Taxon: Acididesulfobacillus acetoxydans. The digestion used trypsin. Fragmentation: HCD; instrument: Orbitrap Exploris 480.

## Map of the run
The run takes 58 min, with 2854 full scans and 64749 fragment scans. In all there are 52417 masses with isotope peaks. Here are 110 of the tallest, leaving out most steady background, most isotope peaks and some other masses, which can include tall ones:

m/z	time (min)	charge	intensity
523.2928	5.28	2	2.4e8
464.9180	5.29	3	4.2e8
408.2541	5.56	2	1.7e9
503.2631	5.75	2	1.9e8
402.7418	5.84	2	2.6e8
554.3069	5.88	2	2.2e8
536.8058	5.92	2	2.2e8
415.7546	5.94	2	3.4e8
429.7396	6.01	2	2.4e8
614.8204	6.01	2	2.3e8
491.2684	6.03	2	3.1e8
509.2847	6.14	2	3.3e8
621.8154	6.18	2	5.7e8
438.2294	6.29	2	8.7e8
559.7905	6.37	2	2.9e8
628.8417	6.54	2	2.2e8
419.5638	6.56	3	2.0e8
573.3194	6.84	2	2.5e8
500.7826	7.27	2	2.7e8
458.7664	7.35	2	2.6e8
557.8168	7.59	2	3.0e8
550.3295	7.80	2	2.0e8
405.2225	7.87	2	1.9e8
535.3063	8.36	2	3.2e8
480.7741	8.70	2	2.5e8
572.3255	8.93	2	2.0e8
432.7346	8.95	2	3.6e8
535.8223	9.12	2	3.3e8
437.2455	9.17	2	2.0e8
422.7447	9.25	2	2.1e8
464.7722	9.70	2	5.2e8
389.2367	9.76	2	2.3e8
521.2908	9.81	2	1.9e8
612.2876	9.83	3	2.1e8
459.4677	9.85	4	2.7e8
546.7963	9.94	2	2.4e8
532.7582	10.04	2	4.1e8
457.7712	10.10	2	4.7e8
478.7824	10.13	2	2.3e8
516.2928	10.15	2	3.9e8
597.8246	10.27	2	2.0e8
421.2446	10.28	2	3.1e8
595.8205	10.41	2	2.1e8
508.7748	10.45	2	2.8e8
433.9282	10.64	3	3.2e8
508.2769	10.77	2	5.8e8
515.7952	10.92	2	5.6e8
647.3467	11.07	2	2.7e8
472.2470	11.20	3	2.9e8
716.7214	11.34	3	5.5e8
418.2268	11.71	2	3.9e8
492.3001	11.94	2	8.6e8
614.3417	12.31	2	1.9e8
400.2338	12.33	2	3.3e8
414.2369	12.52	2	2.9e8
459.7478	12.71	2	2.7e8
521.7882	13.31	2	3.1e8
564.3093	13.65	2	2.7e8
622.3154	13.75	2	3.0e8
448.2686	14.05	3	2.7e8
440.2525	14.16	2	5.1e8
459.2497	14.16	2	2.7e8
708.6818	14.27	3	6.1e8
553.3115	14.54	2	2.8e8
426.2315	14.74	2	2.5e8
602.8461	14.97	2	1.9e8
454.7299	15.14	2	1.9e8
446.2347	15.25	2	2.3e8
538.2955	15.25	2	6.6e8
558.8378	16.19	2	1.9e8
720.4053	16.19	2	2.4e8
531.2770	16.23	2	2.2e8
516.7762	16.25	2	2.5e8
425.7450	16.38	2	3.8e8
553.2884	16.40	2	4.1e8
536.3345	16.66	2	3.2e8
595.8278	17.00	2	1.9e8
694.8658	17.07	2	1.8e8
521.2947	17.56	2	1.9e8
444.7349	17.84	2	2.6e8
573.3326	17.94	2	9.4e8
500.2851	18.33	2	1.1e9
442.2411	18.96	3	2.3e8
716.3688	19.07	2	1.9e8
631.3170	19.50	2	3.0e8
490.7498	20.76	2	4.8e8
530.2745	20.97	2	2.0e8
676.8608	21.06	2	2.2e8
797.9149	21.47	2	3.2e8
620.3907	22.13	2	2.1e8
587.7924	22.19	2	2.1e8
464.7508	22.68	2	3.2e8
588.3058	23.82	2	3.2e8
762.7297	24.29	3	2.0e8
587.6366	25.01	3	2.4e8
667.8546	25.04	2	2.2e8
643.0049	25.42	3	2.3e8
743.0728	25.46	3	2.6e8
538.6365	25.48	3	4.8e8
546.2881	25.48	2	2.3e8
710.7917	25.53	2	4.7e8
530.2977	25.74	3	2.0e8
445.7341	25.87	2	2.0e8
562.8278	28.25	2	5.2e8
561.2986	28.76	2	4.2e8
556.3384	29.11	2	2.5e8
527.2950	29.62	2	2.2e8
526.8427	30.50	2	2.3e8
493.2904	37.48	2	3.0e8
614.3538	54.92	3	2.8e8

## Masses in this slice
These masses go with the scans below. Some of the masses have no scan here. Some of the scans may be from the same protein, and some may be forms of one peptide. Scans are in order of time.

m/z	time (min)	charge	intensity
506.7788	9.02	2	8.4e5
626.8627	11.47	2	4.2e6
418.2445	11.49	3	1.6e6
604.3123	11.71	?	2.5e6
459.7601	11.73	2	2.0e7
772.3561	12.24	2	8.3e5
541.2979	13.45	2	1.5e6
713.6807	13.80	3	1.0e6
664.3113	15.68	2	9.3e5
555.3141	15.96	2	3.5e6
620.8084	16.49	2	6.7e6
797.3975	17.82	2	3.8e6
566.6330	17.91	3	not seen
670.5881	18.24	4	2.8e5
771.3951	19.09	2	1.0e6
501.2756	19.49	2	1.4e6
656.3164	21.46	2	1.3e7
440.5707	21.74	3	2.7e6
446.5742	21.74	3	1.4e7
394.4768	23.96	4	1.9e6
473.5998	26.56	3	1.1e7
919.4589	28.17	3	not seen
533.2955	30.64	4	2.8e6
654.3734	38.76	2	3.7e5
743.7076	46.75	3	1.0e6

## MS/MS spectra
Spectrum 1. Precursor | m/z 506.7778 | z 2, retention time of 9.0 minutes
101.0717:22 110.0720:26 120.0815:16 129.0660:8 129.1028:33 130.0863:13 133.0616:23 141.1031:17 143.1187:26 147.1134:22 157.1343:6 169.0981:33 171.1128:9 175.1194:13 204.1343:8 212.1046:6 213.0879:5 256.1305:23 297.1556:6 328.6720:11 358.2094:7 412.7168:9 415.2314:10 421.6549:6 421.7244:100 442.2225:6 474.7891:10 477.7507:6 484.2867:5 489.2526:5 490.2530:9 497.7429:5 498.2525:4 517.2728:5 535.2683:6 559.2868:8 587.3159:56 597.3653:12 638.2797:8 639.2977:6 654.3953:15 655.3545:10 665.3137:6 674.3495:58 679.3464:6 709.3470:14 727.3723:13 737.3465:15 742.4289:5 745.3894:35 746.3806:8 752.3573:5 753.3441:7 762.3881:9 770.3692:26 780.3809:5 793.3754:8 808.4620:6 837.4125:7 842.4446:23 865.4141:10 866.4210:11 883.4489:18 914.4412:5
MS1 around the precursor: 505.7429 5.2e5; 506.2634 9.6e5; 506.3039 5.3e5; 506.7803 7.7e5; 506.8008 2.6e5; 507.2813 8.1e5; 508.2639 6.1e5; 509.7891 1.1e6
Matches:
- GLPASPGAASGK, 0.99
Protein: Pyruvate, phosphate dikinase (DEACI_1288, A0A8S0X7P4)
Assigned peaks: 101.0717 is internal GA-CO, 129.0660 is internal GA, 129.1028 is y1-H2O, 130.0863 is y1-NH3, 141.1031 is internal PA-CO, 143.1187 is a2, 147.1134 is y1, 169.0981 is internal PA, 171.1128 is b2, 204.1343 is y2, 256.1305 is internal PAS, 297.1556 is internal PGAA, 328.6720 is y8-H2O++, 412.7168 is y10-H2O++, 415.2314 is y5-H2O, 421.7244 is y10++, 587.3159 is y7, 674.3495 is y8, 727.3723 is y9-H2O, 745.3894 is y9, 842.4446 is y10

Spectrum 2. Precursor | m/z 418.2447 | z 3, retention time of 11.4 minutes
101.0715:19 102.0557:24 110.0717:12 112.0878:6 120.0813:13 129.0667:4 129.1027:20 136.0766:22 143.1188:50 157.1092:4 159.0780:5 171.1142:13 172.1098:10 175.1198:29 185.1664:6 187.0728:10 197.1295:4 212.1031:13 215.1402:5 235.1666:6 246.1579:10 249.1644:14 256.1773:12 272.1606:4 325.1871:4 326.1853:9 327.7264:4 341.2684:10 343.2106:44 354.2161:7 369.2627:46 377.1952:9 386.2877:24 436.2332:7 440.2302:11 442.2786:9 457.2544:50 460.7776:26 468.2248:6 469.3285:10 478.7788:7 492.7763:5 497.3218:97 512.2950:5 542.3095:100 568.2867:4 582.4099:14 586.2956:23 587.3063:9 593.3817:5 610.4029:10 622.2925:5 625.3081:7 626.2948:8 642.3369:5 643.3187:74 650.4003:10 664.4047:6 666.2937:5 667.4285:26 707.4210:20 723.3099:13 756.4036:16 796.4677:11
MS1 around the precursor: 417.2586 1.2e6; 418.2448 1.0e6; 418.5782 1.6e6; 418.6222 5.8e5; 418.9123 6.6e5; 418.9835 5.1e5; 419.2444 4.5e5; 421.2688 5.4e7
Matches:
- RVIQLGENPAR, 0.99
Protein: Exo-alpha-sialidase (DEACI_2063, A0A8S0Y4R9)
Assigned peaks: 101.0715 is Q immonium, 102.0557 is E immonium, 112.0878 is R-NH3 immonium, 143.1188 is internal LG-CO, 157.1092 is y1-H2O, 159.0780 is internal GE-CO, 171.1142 is internal LG, 172.1098 is y3++, 175.1198 is y1, 187.0728 is internal GE, 212.1031 is internal NP, 246.1579 is y2, 249.1644 is b4++, 256.1773 is b2, 326.1853 is y3-NH3, 341.2684 is a3, 343.2106 is y3, 369.2627 is b3, 440.2302 is y4-NH3, 457.2544 is y4, 469.3285 is a4, 497.3218 is b4, 568.2867 is y5-H2O, 582.4099 is a5, 586.2956 is y5, 593.3817 is b5-NH3, 610.4029 is b5, 625.3081 is y6-H2O, 626.2948 is y6-NH3, 643.3187 is y6, 650.4003 is b6-NH3, 667.4285 is b6, 756.4036 is y7, 796.4677 is b7

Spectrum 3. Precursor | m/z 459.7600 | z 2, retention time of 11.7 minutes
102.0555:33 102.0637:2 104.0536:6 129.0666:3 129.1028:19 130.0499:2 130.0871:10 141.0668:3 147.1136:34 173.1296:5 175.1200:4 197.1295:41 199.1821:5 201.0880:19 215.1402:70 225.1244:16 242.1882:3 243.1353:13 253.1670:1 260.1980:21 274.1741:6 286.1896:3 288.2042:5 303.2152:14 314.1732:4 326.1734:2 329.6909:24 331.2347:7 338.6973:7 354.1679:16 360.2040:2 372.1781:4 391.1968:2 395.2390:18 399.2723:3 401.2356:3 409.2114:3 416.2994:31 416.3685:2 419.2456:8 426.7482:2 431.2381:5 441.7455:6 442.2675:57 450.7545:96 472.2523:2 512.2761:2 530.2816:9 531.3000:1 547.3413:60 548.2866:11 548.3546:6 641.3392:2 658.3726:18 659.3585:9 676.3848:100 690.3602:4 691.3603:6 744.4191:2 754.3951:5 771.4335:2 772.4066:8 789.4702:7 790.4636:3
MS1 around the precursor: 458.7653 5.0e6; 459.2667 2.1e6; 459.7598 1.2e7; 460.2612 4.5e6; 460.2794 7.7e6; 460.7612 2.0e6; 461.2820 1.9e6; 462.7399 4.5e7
Matches:
- ELEMLRK, 0.99
Protein: Pyruvate, phosphate dikinase (DEACI_1288, A0A8S0X7P4)
Assigned peaks: 102.0555 is a1, 104.0536 is M immonium, 129.1028 is y1-H2O, 130.0871 is y1-NH3, 147.1136 is y1, 215.1402 is a2, 225.1244 is b2-H2O, 243.1353 is b2, 274.1741 is y4++, 286.1896 is y2-NH3, 303.2152 is y2, 329.6909 is y5-H2O++, 338.6973 is y5++, 354.1679 is b3-H2O, 372.1781 is b3, 395.2390 is y6++, 399.2723 is y3-NH3, 401.2356 is internal MLR, 416.2994 is y3, 450.7545 is precursor-H2O++, 530.2816 is internal EMLR, 547.3413 is y4, 658.3726 is y5-H2O, 659.3585 is y5-NH3, 676.3848 is y5, 754.3951 is b6-H2O, 772.4066 is b6, 789.4702 is y6

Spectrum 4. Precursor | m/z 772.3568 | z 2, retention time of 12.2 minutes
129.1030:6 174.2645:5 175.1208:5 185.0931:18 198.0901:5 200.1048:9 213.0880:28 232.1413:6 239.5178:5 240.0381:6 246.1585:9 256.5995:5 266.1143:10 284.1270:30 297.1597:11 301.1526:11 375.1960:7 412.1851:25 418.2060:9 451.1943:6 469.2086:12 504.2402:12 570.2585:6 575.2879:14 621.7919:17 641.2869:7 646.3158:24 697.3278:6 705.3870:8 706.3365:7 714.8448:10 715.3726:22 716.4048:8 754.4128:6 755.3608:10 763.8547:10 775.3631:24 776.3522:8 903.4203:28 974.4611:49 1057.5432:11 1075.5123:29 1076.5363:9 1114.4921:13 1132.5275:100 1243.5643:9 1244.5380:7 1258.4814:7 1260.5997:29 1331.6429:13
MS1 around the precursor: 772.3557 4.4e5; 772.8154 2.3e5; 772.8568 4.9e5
Matches:
- DPAQGTAQEAAEEAR, 0.99
Protein: Exo-alpha-sialidase (DEACI_2063, A0A8S0Y4R9)
Assigned peaks: 175.1208 is y1, 185.0931 is a2, 200.1048 is internal AQ, 213.0880 is b2, 246.1585 is y2, 266.1143 is b3-H2O, 284.1270 is b3, 297.1597 is internal PAQ, 301.1526 is internal TAQ, 375.1960 is y3, 412.1851 is b4, 451.1943 is b5-H2O, 469.2086 is b5, 504.2402 is y4, 570.2585 is b6, 575.2879 is y5, 621.7919 is y12-H2O++, 641.2869 is b7, 646.3158 is y6, 706.3365 is y14-NH3++, 714.8448 is y14++, 763.8547 is precursor-NH3++, 775.3631 is y7, 903.4203 is y8, 974.4611 is y9, 1075.5123 is y10, 1132.5275 is y11, 1243.5643 is y12-NH3, 1260.5997 is y12, 1331.6429 is y13

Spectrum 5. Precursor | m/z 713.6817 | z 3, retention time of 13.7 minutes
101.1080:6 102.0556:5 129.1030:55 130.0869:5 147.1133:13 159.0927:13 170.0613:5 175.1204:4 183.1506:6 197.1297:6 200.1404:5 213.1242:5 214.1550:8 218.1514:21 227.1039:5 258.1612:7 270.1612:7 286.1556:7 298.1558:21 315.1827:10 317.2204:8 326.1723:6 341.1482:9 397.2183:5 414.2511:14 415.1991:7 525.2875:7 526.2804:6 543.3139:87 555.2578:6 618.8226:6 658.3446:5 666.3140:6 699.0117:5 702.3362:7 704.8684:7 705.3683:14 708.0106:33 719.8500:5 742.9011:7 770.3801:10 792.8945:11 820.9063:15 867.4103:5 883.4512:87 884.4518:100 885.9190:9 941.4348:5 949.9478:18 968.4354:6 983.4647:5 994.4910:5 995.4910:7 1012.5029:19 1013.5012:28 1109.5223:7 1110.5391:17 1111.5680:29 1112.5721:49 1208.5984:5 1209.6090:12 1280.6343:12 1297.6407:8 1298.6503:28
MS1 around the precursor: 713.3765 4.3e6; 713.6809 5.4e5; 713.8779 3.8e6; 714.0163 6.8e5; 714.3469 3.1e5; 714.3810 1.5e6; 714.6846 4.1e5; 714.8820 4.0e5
Matches:
- (-17.03)-QTARDPAQGTAQEAAEEARR, 0.60
Protein: Exo-alpha-sialidase (DEACI_2063, A0A8S0Y4R9), if the peptide is right
Assigned peaks: 102.0556 is E immonium, 175.1204 is y1, 555.2578 is b5, 708.0106 is precursor-NH3+++, 792.8945 is y15++
Likely co-fragmented peptide: KWVEPQDPEVAK, charge 2, m/z 713.38; its peaks: 147.1133 is y1, 218.1514 is y2, 315.1827 is b2, 317.2204 is y3, 414.2511 is b3, 543.3139 is y5, 658.3446 is y6, 883.4512 is y8, 1109.5223 is b9, 1111.5680 is y10, 1208.5984 is b10, 1297.6407 is y11

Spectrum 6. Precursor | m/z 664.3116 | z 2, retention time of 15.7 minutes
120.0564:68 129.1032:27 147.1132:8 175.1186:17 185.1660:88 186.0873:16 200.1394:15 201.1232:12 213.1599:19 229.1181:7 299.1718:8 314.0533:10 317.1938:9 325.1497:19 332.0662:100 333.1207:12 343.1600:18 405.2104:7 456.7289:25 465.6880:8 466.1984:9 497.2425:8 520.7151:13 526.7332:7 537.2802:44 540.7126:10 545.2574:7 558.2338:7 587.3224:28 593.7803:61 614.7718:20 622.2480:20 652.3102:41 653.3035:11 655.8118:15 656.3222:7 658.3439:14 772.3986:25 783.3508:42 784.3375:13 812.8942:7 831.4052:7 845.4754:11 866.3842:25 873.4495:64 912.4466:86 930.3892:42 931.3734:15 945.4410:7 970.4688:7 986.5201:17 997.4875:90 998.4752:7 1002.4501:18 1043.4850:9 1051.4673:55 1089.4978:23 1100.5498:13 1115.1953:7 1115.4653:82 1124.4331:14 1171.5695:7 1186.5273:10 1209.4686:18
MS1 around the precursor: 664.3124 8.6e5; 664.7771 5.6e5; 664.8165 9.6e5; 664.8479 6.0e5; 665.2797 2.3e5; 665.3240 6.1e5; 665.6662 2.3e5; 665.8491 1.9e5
Matches:
- VIGQM(+15.99)MDGYAAR, 0.98
Protein: Exo-alpha-sialidase (DEACI_2063, A0A8S0Y4R9)
Assigned peaks: 175.1186 is y1, 185.1660 is a2, 213.1599 is b2, 299.1718 is internal IGQ, 317.1938 is y3, 333.1207 is internal GQM(+15.99), 465.6880 is y8++, 520.7151 is y9-H2O++, 537.2802 is y5, 558.2338 is y10++, 614.7718 is y11++, 652.3102 is y6, 783.3508 is y7, 866.3842 is y8-CH4SO, 930.3892 is y8, 1051.4673 is y10-CH4SO, 1115.4653 is y10

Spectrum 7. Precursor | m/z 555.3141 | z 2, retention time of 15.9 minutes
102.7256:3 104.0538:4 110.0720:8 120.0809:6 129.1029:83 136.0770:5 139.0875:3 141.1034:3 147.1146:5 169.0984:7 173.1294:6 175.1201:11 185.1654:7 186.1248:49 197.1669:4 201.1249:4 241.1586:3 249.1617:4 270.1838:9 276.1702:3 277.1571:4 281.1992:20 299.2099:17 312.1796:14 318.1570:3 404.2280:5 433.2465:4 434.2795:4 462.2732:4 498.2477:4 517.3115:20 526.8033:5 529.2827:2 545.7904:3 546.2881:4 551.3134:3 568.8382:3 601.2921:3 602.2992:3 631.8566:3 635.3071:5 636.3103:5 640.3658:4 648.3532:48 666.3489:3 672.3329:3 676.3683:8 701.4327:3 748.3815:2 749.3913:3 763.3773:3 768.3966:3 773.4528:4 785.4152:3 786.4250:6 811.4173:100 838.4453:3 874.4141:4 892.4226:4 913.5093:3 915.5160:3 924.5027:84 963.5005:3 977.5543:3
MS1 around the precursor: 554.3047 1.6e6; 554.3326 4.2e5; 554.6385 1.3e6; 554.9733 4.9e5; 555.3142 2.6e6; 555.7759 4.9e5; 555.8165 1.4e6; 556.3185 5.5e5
Matches:
- GKLYMLQTR, 0.99
Protein: Pyruvate, phosphate dikinase (DEACI_1288, A0A8S0X7P4)
Assigned peaks: 104.0538 is M immonium, 136.0770 is Y immonium, 169.0984 is b2-NH3, 175.1201 is y1, 186.1248 is b2, 249.1617 is internal LY-CO, 276.1702 is y2, 277.1571 is internal LY, 281.1992 is b3-H2O, 299.2099 is b3, 404.2280 is y3, 434.2795 is a4, 462.2732 is b4, 517.3115 is y4, 526.8033 is y8++, 648.3532 is y5, 811.4173 is y6, 924.5027 is y7
Likely co-fragmented peptide: SLREDALKLHADHR, charge 3, m/z 554.30; its peaks: 201.1249 is b2, 312.1796 is y2, 498.2477 is y4, 635.3071 is y5, 672.3329 is b6, 785.4152 is b7, 913.5093 is b8

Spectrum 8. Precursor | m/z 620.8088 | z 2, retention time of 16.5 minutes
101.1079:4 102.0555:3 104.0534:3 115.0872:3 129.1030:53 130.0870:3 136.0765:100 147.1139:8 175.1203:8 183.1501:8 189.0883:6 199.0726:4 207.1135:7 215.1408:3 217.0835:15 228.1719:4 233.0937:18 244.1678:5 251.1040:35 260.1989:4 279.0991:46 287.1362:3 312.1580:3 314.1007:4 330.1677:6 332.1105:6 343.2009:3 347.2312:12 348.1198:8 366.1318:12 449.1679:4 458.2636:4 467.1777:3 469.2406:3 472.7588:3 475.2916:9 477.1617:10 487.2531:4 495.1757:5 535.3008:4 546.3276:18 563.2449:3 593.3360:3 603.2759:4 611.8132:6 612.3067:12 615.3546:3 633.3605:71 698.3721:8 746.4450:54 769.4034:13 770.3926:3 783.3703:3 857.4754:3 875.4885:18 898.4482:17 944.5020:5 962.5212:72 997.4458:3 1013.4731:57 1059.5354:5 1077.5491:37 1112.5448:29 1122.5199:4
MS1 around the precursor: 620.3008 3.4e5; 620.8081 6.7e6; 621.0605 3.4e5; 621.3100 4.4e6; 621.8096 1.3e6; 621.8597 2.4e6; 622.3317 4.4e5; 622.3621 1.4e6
Matches:
- YDSELSAQSLK, 0.99
Protein: Pyruvate, phosphate dikinase (DEACI_1288, A0A8S0X7P4)
Assigned peaks: 101.1079 is K immonium, 102.0555 is E immonium, 129.1030 is y1-H2O, 130.0870 is y1-NH3, 136.0765 is Y immonium, 147.1139 is y1, 189.0883 is internal SE-CO, 199.0726 is internal SE-H2O, 217.0835 is internal SE, 251.1040 is a2, 260.1989 is y2, 279.0991 is b2, 287.1362 is internal SAQ, 312.1580 is internal SEL-H2O, 314.1007 is internal DSE-H2O, 330.1677 is internal SEL, 332.1105 is internal DSE, 347.2312 is y3, 348.1198 is b3-H2O, 366.1318 is b3, 458.2636 is y4-NH3, 467.1777 is a4, 472.7588 is y9-H2O++, 475.2916 is y4, 477.1617 is b4-H2O, 495.1757 is b4, 546.3276 is y5, 615.3546 is y6-H2O, 633.3605 is y6, 746.4450 is y7, 857.4754 is y8-H2O, 875.4885 is y8, 944.5020 is y9-H2O, 962.5212 is y9, 1059.5354 is y10-H2O, 1077.5491 is y10
Likely co-fragmented peptide: KVDEAYNFVR, charge 2, m/z 620.82; its peaks: 175.1203 is y1, 228.1719 is b2, 343.2009 is b3, 535.3008 is y4, 769.4034 is y6, 898.4482 is y7, 1013.4731 is y8, 1112.5448 is y9

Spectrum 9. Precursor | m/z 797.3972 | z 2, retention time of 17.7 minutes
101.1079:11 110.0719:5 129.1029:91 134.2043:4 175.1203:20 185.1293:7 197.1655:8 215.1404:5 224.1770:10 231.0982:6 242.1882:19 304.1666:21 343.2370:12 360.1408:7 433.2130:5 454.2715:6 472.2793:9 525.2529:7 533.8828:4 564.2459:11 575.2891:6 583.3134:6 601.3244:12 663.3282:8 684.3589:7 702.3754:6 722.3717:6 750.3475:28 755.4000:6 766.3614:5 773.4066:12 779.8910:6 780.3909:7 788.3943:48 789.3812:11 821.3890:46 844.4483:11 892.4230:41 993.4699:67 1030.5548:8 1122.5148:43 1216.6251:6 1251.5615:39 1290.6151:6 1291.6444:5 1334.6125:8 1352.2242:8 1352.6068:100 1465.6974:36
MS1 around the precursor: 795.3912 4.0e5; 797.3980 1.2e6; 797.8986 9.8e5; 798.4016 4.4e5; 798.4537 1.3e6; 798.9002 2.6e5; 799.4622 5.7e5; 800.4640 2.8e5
Matches:
- KLTEETAASVMEER, 0.99
Protein: Pyruvate, phosphate dikinase (DEACI_1288, A0A8S0X7P4)
Assigned peaks: 101.1079 is a1, 175.1203 is y1, 215.1404 is internal LT, 224.1770 is b2-H2O, 231.0982 is internal TE, 242.1882 is b2, 304.1666 is y2, 343.2370 is b3, 360.1408 is internal TEE, 433.2130 is y3, 454.2715 is b4-H2O, 472.2793 is b4, 564.2459 is y4, 583.3134 is b5-H2O, 601.3244 is b5, 663.3282 is y5, 684.3589 is b6-H2O, 702.3754 is b6, 750.3475 is y6, 755.4000 is b7-H2O, 773.4066 is b7, 788.3943 is precursor-H2O++, 821.3890 is y7, 844.4483 is b8, 892.4230 is y8, 993.4699 is y9, 1030.5548 is b10, 1122.5148 is y10, 1251.5615 is y11, 1290.6151 is b12, 1334.6125 is y12-H2O, 1352.6068 is y12, 1465.6974 is y13

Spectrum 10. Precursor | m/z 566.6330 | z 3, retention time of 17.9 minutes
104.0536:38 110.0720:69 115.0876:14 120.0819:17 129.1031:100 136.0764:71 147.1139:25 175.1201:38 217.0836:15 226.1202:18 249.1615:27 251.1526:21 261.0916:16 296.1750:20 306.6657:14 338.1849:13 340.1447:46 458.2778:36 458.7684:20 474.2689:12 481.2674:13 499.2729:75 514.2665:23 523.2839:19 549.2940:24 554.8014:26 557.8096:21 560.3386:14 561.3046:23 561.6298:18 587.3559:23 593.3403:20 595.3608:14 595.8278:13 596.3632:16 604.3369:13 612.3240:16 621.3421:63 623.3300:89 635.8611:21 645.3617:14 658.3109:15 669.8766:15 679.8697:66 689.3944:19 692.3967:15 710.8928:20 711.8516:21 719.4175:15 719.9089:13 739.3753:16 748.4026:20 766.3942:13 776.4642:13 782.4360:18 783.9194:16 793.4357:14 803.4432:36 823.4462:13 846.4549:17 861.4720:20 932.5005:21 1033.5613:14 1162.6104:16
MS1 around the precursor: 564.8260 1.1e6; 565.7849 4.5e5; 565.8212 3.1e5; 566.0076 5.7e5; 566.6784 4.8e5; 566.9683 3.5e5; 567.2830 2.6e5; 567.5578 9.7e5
Matches:
- MAHLHFVAAEPYRR, 0.99
Protein: Exo-alpha-sialidase (DEACI_2063, A0A8S0Y4R9)
Assigned peaks: 104.0536 is M immonium, 110.0720 is H immonium, 120.0819 is F immonium, 136.0764 is Y immonium, 175.1201 is y1, 296.1750 is y4++, 340.1447 is b3, 481.2674 is y8++, 499.2729 is y12+++, 554.8014 is y9++, 623.3300 is y10++, 679.8697 is y11++, 748.4026 is y12++, 783.9194 is y13++
Likely co-fragmented peptide: RSTIYPQMVGHTIAVHDGRK, charge 4, m/z 567.30; its peaks: 147.1139 is y1, 458.2778 is b4, 612.3240 is y5, 621.3421 is b5, 846.4549 is b7

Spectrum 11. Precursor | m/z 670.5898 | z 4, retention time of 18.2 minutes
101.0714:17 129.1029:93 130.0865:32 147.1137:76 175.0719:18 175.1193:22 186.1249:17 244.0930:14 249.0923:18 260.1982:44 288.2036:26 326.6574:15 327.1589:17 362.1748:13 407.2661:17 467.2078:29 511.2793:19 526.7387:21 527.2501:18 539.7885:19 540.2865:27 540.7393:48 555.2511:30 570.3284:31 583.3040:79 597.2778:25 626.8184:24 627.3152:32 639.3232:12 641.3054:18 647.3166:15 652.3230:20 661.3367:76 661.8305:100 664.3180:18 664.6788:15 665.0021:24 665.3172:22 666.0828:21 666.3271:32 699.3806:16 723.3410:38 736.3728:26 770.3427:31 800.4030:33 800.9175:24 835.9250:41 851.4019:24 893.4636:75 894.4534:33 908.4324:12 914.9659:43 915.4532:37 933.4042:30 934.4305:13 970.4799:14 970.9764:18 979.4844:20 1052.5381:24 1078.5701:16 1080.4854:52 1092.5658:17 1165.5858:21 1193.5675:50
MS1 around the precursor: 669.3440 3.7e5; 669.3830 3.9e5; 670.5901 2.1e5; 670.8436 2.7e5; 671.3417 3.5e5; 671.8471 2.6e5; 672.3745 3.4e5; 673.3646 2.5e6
Matches:
- (-17.03)-QTARDPAQGTAQEAAEEARRESVPK, 0.90
Protein: Exo-alpha-sialidase (DEACI_2063, A0A8S0Y4R9)
Assigned peaks: 101.0714 is Q immonium, 129.1029 is y1-H2O, 130.0865 is y1-NH3, 147.1137 is y1, 326.6574 is b6++, 362.1748 is b7++, 555.2511 is b5, 666.0828 is precursor-H2O++++, 666.3271 is precursor-NH3++++, 723.3410 is b7, 736.3728 is y13++, 800.4030 is y14++, 835.9250 is y15++, 851.4019 is b8, 908.4324 is b9, 914.9659 is y17++, 970.4799 is y18-NH3++, 970.9764 is y18-NH3++ M+1, 1080.4854 is b11

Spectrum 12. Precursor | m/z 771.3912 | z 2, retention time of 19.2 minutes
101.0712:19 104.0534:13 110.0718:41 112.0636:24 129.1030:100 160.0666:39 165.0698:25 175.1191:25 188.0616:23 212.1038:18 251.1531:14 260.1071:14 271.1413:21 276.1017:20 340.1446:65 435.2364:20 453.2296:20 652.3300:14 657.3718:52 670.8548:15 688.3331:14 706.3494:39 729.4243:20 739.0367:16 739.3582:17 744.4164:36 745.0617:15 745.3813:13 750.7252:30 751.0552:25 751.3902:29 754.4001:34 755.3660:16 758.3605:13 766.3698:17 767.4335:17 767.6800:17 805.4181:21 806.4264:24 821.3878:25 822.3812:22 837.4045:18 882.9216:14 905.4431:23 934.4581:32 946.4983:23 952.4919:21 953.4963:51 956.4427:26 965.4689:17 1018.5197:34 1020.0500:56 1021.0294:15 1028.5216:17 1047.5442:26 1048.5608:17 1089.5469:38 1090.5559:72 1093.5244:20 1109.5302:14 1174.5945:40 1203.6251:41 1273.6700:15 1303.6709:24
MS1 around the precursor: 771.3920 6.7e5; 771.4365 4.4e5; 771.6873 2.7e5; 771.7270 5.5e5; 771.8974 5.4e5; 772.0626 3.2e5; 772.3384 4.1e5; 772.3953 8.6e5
Matches:
- MAHLHFVAAEPYR, 0.99
Protein: Exo-alpha-sialidase (DEACI_2063, A0A8S0Y4R9)
Assigned peaks: 104.0534 is M immonium, 110.0718 is H immonium, 175.1191 is y1, 340.1446 is b3, 435.2364 is y3, 453.2296 is b4, 688.3331 is y6-H2O, 706.3494 is y6, 805.4181 is y7, 952.4919 is y8, 1089.5469 is y9

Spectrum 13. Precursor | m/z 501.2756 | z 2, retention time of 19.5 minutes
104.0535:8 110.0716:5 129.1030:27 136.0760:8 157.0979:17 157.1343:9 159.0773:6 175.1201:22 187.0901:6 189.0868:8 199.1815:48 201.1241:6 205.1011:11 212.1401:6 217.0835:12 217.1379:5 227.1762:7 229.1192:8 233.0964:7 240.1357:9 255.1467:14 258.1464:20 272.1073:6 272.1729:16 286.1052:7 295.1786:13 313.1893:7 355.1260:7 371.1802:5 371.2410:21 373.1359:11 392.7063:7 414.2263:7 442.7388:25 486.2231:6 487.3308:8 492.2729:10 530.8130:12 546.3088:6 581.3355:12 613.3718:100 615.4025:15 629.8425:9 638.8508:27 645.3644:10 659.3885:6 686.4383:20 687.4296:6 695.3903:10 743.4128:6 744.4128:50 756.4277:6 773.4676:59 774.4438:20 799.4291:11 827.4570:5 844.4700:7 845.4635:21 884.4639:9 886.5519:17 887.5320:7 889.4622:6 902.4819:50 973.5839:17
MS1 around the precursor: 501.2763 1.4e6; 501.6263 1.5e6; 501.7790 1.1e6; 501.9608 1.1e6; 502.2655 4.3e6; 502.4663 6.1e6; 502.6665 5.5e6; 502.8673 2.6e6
Matches:
- VGTMIEVPR, 0.90
Protein: Pyruvate, phosphate dikinase (DEACI_1288, A0A8S0X7P4)
Assigned peaks: 104.0535 is M immonium, 129.1030 is a2, 157.0979 is b2, 159.0773 is internal GT, 175.1201 is y1, 201.1241 is internal EV-CO, 205.1011 is internal TM-CO, 229.1192 is internal EV, 233.0964 is internal TM, 240.1357 is b3-H2O, 255.1467 is y2-NH3, 258.1464 is b3, 272.1729 is y2, 371.1802 is b4-H2O, 371.2410 is y3, 414.2263 is y7-H2O++, 442.7388 is y8-H2O++, 492.2729 is precursor-H2O++, 613.3718 is y5, 744.4128 is y6, 827.4570 is y7-H2O, 845.4635 is y7, 884.4639 is y8-H2O, 902.4819 is y8
Likely co-fragmented peptide: IIDTSSLSAQALRK, charge 3, m/z 501.63; its peaks: 227.1762 is b2, 686.4383 is y6, 773.4676 is y7, 886.5519 is y8, 973.5839 is y9

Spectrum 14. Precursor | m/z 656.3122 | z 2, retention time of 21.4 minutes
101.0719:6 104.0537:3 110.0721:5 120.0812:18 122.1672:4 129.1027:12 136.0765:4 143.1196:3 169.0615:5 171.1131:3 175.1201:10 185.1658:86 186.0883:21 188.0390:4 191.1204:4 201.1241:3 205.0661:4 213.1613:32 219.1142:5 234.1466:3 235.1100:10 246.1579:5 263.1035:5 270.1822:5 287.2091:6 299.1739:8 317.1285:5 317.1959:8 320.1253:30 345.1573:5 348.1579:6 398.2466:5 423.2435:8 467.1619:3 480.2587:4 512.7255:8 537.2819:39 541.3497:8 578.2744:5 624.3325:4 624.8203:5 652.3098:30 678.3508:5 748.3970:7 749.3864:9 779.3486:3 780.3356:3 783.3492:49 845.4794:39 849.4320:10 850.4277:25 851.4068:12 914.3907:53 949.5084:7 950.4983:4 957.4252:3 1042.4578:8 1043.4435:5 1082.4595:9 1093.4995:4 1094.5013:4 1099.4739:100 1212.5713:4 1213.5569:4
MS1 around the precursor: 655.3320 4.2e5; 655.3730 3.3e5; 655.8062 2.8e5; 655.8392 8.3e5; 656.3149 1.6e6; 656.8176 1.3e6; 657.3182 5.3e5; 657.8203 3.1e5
Against scan 6, this peptide measures about 16.00 Da lighter. The peaks in common include scan 6's b2, y1, y3, y5, y6 and y7. Shifted by that mass: scan 6's y8 to 914.3907, y10 to 1099.4739.
Matches:
- VIGQMMDGYAAR, 0.90
Protein: Exo-alpha-sialidase (DEACI_2063, A0A8S0Y4R9)
Assigned peaks: 101.0719 is Q immonium, 104.0537 is M immonium, 136.0765 is Y immonium, 143.1196 is internal IG-CO, 171.1131 is internal IG, 175.1201 is y1, 185.1658 is a2, 186.0883 is internal GQ, 213.1613 is b2, 235.1100 is internal YA, 246.1579 is y2, 270.1822 is b3, 299.1739 is internal IGQ, 317.1285 is internal GQM, 317.1959 is y3, 398.2466 is b4, 467.1619 is internal MDGY, 480.2587 is y4, 512.7255 is y9-H2O++, 537.2819 is y5, 652.3098 is y6, 783.3492 is y7, 914.3907 is y8, 1042.4578 is y9, 1099.4739 is y10, 1212.5713 is y11

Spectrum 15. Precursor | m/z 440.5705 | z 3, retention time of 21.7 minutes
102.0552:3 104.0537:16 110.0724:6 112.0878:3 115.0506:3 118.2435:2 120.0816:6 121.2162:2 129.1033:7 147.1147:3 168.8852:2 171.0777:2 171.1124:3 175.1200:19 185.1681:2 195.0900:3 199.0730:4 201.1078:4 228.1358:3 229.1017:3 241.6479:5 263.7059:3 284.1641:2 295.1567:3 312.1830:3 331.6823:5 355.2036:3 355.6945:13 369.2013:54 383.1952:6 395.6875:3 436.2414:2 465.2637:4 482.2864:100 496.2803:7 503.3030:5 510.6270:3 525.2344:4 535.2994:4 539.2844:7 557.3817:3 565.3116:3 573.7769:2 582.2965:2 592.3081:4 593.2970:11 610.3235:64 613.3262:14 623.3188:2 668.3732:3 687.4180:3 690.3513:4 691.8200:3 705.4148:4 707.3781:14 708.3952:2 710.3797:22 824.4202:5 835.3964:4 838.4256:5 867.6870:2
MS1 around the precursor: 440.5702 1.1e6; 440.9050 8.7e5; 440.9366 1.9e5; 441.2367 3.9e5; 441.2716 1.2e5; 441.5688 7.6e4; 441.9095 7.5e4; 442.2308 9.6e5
Matches:
- ALS(-18.01)ELNPMLGHR, 0.50
- ALSE(-18.01)LNPMLGHR, 0.40
Protein: Pyruvate, phosphate dikinase (DEACI_1288, A0A8S0X7P4)
Assigned peaks, assuming the first: 102.0552 is E immonium, 104.0537 is M immonium, 110.0724 is H immonium, 112.0878 is R-NH3 immonium, 171.0777 is internal S(-18.01)E-CO, 171.1124 is internal LG, 175.1200 is y1, 195.0900 is internal GH, 199.0730 is internal S(-18.01)E, 201.1078 is internal PM-CO, 228.1358 is internal LN, 229.1017 is internal PM, 241.6479 is y4++, 295.1567 is y2-NH3, 312.1830 is y2, 355.6945 is y6++, 369.2013 is y3, 383.1952 is b4, 465.2637 is y4-NH3, 482.2864 is y4, 496.2803 is b5, 592.3081 is b6-H2O, 593.2970 is b6-NH3, 610.3235 is b6, 613.3262 is y5, 690.3513 is b7-NH3, 707.3781 is b7, 710.3797 is y6, 824.4202 is y7, 838.4256 is b8

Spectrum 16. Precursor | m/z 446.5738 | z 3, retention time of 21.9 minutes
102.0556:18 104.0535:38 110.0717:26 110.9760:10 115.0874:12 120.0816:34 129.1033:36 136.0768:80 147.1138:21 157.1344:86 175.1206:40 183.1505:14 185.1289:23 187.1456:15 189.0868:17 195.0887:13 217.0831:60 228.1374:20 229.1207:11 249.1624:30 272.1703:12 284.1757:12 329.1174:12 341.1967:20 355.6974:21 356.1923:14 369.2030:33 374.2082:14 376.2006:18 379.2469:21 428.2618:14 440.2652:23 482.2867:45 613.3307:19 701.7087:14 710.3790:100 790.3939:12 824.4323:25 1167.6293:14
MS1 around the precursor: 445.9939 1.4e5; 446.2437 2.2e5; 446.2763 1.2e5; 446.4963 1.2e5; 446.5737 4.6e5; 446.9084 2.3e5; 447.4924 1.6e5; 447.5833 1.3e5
Matches:
- ALSELNPMLGHR, 0.99
Protein: Pyruvate, phosphate dikinase (DEACI_1288, A0A8S0X7P4)
Assigned peaks: 102.0556 is E immonium, 104.0535 is M immonium, 110.0717 is H immonium, 157.1344 is a2, 175.1206 is y1, 185.1289 is b2, 189.0868 is internal SE-CO, 195.0887 is internal GH, 217.0831 is internal SE, 228.1374 is internal LN, 355.6974 is y6++, 356.1923 is y9+++, 369.2030 is y3, 482.2867 is y4, 613.3307 is y5, 710.3790 is y6, 824.4323 is y7

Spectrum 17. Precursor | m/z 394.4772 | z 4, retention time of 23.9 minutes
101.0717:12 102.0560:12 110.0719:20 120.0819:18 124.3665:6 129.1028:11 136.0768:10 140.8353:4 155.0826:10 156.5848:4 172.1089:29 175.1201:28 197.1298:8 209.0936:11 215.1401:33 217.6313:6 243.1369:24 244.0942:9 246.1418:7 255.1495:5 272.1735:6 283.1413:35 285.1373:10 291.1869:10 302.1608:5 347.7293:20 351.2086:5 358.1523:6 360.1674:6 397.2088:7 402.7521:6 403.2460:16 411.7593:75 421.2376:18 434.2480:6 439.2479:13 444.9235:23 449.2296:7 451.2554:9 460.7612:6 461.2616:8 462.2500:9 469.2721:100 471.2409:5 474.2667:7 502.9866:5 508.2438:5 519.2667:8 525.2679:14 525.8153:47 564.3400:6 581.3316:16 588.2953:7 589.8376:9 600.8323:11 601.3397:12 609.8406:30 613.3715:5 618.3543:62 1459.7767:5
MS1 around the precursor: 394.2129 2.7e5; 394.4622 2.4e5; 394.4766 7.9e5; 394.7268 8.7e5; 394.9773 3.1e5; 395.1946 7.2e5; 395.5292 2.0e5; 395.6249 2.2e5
Matches:
- IEPGQLDQLLHRR, 0.99
Protein: Pyruvate, phosphate dikinase (DEACI_1288, A0A8S0X7P4)
Assigned peaks: 101.0717 is Q immonium, 102.0560 is E immonium, 110.0719 is H immonium, 155.0826 is internal PG, 175.1201 is y1, 215.1401 is a2, 243.1369 is b2, 244.0942 is internal DQ, 283.1413 is internal PGQ, 291.1869 is y4++, 347.7293 is y5++, 397.2088 is b4, 403.2460 is y6-NH3++, 411.7593 is y6++, 444.9235 is y11+++, 451.2554 is y3-NH3, 460.7612 is y7-NH3++, 469.2721 is y7++, 508.2438 is b5-NH3, 525.2679 is b5, 525.8153 is y8++, 564.3400 is y4-NH3, 581.3316 is y9-NH3++, 609.8406 is y10-NH3++, 618.3543 is y10++

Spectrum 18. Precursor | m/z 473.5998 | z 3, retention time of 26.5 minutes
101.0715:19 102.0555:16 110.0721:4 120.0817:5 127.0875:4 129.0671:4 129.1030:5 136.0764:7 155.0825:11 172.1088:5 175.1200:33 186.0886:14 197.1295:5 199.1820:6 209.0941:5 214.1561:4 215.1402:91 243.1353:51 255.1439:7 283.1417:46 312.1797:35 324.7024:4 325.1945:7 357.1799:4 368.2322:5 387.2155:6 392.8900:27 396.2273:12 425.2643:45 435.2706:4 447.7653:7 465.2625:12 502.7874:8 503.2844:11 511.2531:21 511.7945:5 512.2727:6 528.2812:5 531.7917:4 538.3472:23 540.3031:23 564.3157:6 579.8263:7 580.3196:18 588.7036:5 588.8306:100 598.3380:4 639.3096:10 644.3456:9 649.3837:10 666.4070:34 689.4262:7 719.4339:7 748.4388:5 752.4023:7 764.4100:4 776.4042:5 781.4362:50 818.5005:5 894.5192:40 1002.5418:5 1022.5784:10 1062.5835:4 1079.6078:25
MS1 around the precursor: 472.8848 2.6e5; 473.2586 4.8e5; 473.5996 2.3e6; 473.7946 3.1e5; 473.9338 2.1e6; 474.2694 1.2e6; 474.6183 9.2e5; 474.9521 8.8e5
Relative to scan 17, this peptide measures about 156.10 Da lighter. Recurring here: scan 17's b2 and y1. Moved by the same mass, divided by the ion's charge: that scan's y8++ to 447.7653 (y7++ here), y10++ to 540.3031 (y9++ here), y11+++ to 392.8900 (y10+++ here).
Matches:
- IEPGQLDQLLHR, 0.99
Protein: Pyruvate, phosphate dikinase (DEACI_1288, A0A8S0X7P4)
Assigned peaks: 101.0715 is Q immonium, 102.0555 is E immonium, 110.0721 is H immonium, 127.0875 is internal PG-CO, 155.0825 is internal PG, 175.1200 is y1, 186.0886 is internal GQ, 215.1402 is a2, 243.1353 is b2, 283.1417 is internal PGQ, 312.1797 is y2, 325.1945 is y5-NH3++, 357.1799 is internal QLD, 392.8900 is y10+++, 396.2273 is internal PGQL, 425.2643 is y3, 447.7653 is y7++, 502.7874 is y8-H2O++, 503.2844 is y8-NH3++, 511.2531 is internal PGQLD, 511.7945 is y8++, 531.7917 is y9-NH3++, 538.3472 is y4, 540.3031 is y9++, 579.8263 is y10-H2O++, 580.3196 is y10-NH3++, 588.8306 is y10++, 639.3096 is internal PGQLDQ, 644.3456 is y11-H2O++, 649.3837 is y5-NH3, 666.4070 is y5, 764.4100 is y6-NH3, 781.4362 is y6, 894.5192 is y7, 1022.5784 is y8, 1062.5835 is y9-NH3, 1079.6078 is y9

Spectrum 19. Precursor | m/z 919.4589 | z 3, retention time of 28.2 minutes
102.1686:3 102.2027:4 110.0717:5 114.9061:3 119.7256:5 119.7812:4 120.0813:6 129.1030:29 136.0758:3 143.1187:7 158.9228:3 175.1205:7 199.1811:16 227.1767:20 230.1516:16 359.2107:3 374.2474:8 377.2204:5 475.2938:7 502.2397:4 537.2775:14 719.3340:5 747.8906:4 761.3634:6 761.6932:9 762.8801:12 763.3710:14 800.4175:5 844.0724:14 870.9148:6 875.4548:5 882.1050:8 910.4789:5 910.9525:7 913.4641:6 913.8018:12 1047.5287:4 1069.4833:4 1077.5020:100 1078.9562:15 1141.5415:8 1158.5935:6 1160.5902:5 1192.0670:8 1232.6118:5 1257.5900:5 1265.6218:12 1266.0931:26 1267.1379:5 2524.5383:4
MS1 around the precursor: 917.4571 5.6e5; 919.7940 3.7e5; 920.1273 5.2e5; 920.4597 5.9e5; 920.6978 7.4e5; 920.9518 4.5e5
Matches:
- IIFTKPNSDTDGRVIGQMMDGYAAR, 0.90
Protein: Exo-alpha-sialidase (DEACI_2063, A0A8S0Y4R9)
Assigned peaks: 120.0813 is F immonium, 136.0758 is Y immonium, 175.1205 is y1, 199.1811 is a2, 227.1767 is b2, 230.1516 is internal TK, 359.2107 is internal FTK-H2O, 374.2474 is b3, 377.2204 is internal FTK, 475.2938 is b4, 537.2775 is y5, 762.8801 is y14++, 844.0724 is y23+++, 870.9148 is y16++, 913.4641 is precursor-H2O+++, 913.8018 is precursor-H2O+++ M+1, 1077.5020 is y20++, 1141.5415 is y21++, 1192.0670 is y22++, 1232.6118 is b11

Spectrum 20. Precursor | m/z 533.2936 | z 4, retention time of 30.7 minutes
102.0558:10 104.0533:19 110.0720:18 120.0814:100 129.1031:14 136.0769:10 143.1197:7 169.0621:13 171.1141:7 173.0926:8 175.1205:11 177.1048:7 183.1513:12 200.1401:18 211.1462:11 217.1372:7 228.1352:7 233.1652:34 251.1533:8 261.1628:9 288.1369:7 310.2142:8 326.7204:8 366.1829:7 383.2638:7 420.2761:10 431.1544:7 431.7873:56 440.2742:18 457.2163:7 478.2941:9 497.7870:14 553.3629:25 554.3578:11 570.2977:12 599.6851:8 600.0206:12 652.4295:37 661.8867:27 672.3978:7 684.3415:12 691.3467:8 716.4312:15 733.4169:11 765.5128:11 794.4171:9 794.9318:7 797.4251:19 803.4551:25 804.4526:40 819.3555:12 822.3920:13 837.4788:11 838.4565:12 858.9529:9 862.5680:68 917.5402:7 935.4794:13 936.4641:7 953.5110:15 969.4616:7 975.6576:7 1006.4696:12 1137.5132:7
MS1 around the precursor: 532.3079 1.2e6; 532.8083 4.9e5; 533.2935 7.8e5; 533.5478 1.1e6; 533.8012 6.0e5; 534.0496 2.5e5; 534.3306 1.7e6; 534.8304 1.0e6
Matches:
- EGFDIHPEVMIPLVIHKR, 0.90
Protein: Pyruvate, phosphate dikinase (DEACI_1288, A0A8S0X7P4)
Assigned peaks: 102.0558 is a1, 104.0533 is M immonium, 110.0720 is H immonium, 120.0814 is F immonium, 169.0621 is b2-H2O, 175.1205 is y1, 183.1513 is internal IP-CO, 211.1462 is internal IP, 251.1533 is internal IH, 310.2142 is internal PLV, 326.7204 is y5++, 366.1829 is internal DIH, 383.2638 is y6++, 431.1544 is b4-H2O, 431.7873 is y7++, 440.2742 is y3, 457.2163 is internal PEVM, 553.3629 is y4, 570.2977 is internal PEVMI, 599.6851 is y15+++, 600.0206 is y15+++ M+1, 652.4295 is y5, 716.4312 is y12++, 765.5128 is y6, 862.5680 is y7, 975.6576 is y8, 1006.4696 is b9-H2O, 1137.5132 is b10-H2O

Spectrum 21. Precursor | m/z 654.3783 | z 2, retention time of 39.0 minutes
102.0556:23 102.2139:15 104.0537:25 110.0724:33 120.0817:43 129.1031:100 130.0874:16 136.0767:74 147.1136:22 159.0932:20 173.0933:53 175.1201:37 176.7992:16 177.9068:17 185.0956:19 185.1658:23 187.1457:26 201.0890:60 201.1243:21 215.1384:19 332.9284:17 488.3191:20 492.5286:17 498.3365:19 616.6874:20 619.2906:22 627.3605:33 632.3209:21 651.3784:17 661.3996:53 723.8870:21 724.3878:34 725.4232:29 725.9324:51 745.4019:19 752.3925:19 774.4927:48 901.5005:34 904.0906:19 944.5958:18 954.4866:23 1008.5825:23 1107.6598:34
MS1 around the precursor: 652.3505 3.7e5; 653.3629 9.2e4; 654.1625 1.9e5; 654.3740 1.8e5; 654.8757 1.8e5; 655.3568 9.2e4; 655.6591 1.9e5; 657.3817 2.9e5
Matches:
- AEYGLLYPLLR, 0.99
Protein: Exo-alpha-sialidase (DEACI_2063, A0A8S0Y4R9)
Assigned peaks: 102.0556 is E immonium, 136.0767 is Y immonium, 173.0933 is a2, 175.1201 is y1, 201.0890 is b2, 498.3365 is y4, 661.3996 is y5, 774.4927 is y6, 944.5958 is y8, 1107.6598 is y9

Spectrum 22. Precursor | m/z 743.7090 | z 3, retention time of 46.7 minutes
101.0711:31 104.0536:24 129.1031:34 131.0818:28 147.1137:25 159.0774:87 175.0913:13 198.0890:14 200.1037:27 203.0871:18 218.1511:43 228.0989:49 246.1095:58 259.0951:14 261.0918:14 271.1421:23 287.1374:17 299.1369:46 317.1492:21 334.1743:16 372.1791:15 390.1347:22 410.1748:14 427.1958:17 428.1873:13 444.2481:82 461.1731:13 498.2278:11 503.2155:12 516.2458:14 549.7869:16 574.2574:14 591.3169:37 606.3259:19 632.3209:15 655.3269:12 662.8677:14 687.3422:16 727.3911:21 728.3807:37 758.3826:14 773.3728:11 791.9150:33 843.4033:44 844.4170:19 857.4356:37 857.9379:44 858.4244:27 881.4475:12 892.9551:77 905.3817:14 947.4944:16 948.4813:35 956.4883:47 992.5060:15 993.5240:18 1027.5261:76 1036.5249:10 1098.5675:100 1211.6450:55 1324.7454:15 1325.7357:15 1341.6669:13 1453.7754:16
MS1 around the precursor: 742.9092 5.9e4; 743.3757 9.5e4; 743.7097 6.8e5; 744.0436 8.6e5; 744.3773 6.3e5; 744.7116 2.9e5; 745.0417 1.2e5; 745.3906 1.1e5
Matches:
- TGSAQAMEELLAALDHFPEAK, 0.99
Protein: Exo-alpha-sialidase (DEACI_2063, A0A8S0Y4R9)
Assigned peaks: 101.0711 is Q immonium, 104.0536 is M immonium, 129.1031 is y1-H2O, 131.0818 is a2, 147.1137 is y1, 159.0774 is b2, 175.0913 is internal AM-CO, 200.1037 is internal AQ, 203.0871 is internal AM, 218.1511 is y2, 228.0989 is b3-H2O, 246.1095 is b3, 259.0951 is internal EE, 261.0918 is internal ME, 271.1421 is internal AQA, 287.1374 is internal SAQ, 299.1369 is b4-H2O, 317.1492 is b4, 372.1791 is internal EEL, 390.1347 is internal MEE, 427.1958 is b5-H2O, 444.2481 is y4, 461.1731 is internal AMEE, 498.2278 is b6-H2O, 516.2458 is b6, 549.7869 is y10++, 591.3169 is y5, 606.3259 is y11++, 662.8677 is y12++, 727.3911 is y13++, 728.3807 is y6, 791.9150 is y14++, 843.4033 is y7, 857.4356 is y15++, 857.9379 is y15++ M+1, 892.9551 is y16++, 905.3817 is b9, 948.4813 is y17-NH3++, 956.4883 is y8, 992.5060 is y18++, 1027.5261 is y9, 1098.5675 is y10, 1211.6450 is y11, 1324.7454 is y12, 1453.7754 is y13

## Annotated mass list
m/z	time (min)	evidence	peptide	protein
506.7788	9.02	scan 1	GLPASPGAASGK	Pyruvate, phosphate dikinase (A0A8S0X7P4)
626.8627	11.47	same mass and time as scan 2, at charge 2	RVIQLGENPAR	Exo-alpha-sialidase (A0A8S0Y4R9)
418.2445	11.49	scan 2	RVIQLGENPAR	Exo-alpha-sialidase (A0A8S0Y4R9)
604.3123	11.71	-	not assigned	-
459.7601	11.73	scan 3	ELEMLRK	Pyruvate, phosphate dikinase (A0A8S0X7P4)
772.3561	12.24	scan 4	DPAQGTAQEAAEEAR	Exo-alpha-sialidase (A0A8S0Y4R9)
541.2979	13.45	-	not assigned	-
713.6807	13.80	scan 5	(-17.03)-QTARDPAQGTAQEAAEEARR (uncertain)	Exo-alpha-sialidase (A0A8S0Y4R9), if the peptide is right
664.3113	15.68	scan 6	VIGQM(+15.99)MDGYAAR	Exo-alpha-sialidase (A0A8S0Y4R9)
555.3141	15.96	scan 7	GKLYMLQTR	Pyruvate, phosphate dikinase (A0A8S0X7P4)
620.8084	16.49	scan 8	YDSELSAQSLK	Pyruvate, phosphate dikinase (A0A8S0X7P4)
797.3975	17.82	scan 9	KLTEETAASVMEER	Pyruvate, phosphate dikinase (A0A8S0X7P4)
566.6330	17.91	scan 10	MAHLHFVAAEPYRR	Exo-alpha-sialidase (A0A8S0Y4R9)
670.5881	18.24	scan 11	(-17.03)-QTARDPAQGTAQEAAEEARRESVPK	Exo-alpha-sialidase (A0A8S0Y4R9)
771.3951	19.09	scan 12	MAHLHFVAAEPYR	Exo-alpha-sialidase (A0A8S0Y4R9)
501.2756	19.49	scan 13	VGTMIEVPR	Pyruvate, phosphate dikinase (A0A8S0X7P4)
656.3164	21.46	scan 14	VIGQMMDGYAAR	Exo-alpha-sialidase (A0A8S0Y4R9)
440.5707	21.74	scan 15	ALS(-18.01)ELNPMLGHR (site uncertain)	Pyruvate, phosphate dikinase (A0A8S0X7P4)
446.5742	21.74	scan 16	ALSELNPMLGHR	Pyruvate, phosphate dikinase (A0A8S0X7P4)
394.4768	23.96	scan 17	IEPGQLDQLLHRR	Pyruvate, phosphate dikinase (A0A8S0X7P4)
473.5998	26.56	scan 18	IEPGQLDQLLHR	Pyruvate, phosphate dikinase (A0A8S0X7P4)
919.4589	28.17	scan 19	IIFTKPNSDTDGRVIGQMMDGYAAR	Exo-alpha-sialidase (A0A8S0Y4R9)
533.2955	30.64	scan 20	EGFDIHPEVMIPLVIHKR	Pyruvate, phosphate dikinase (A0A8S0X7P4)
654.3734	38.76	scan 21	AEYGLLYPLLR	Exo-alpha-sialidase (A0A8S0Y4R9)
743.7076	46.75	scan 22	TGSAQAMEELLAALDHFPEAK	Exo-alpha-sialidase (A0A8S0Y4R9)

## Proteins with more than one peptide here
- Scans 1, 3, 7, 8, 9, 13, 15, 16, 17, 18 and 20: 10 peptides of Pyruvate, phosphate dikinase (DEACI_1288, A0A8S0X7P4). These scans cover residues 166-176, 327-335, 366-378, 391-402, 658-669, 698-735 and 743-751 of its 880 residues.
- Scans 2, 4, 6, 10, 11, 12, 14, 19, 21 and 22: 9 peptides of Exo-alpha-sialidase (DEACI_2063, A0A8S0Y4R9). These scans cover residues 16-26, 149-173, 221-266 and 358-382 of its 463 residues. Scan 5 may belong here too.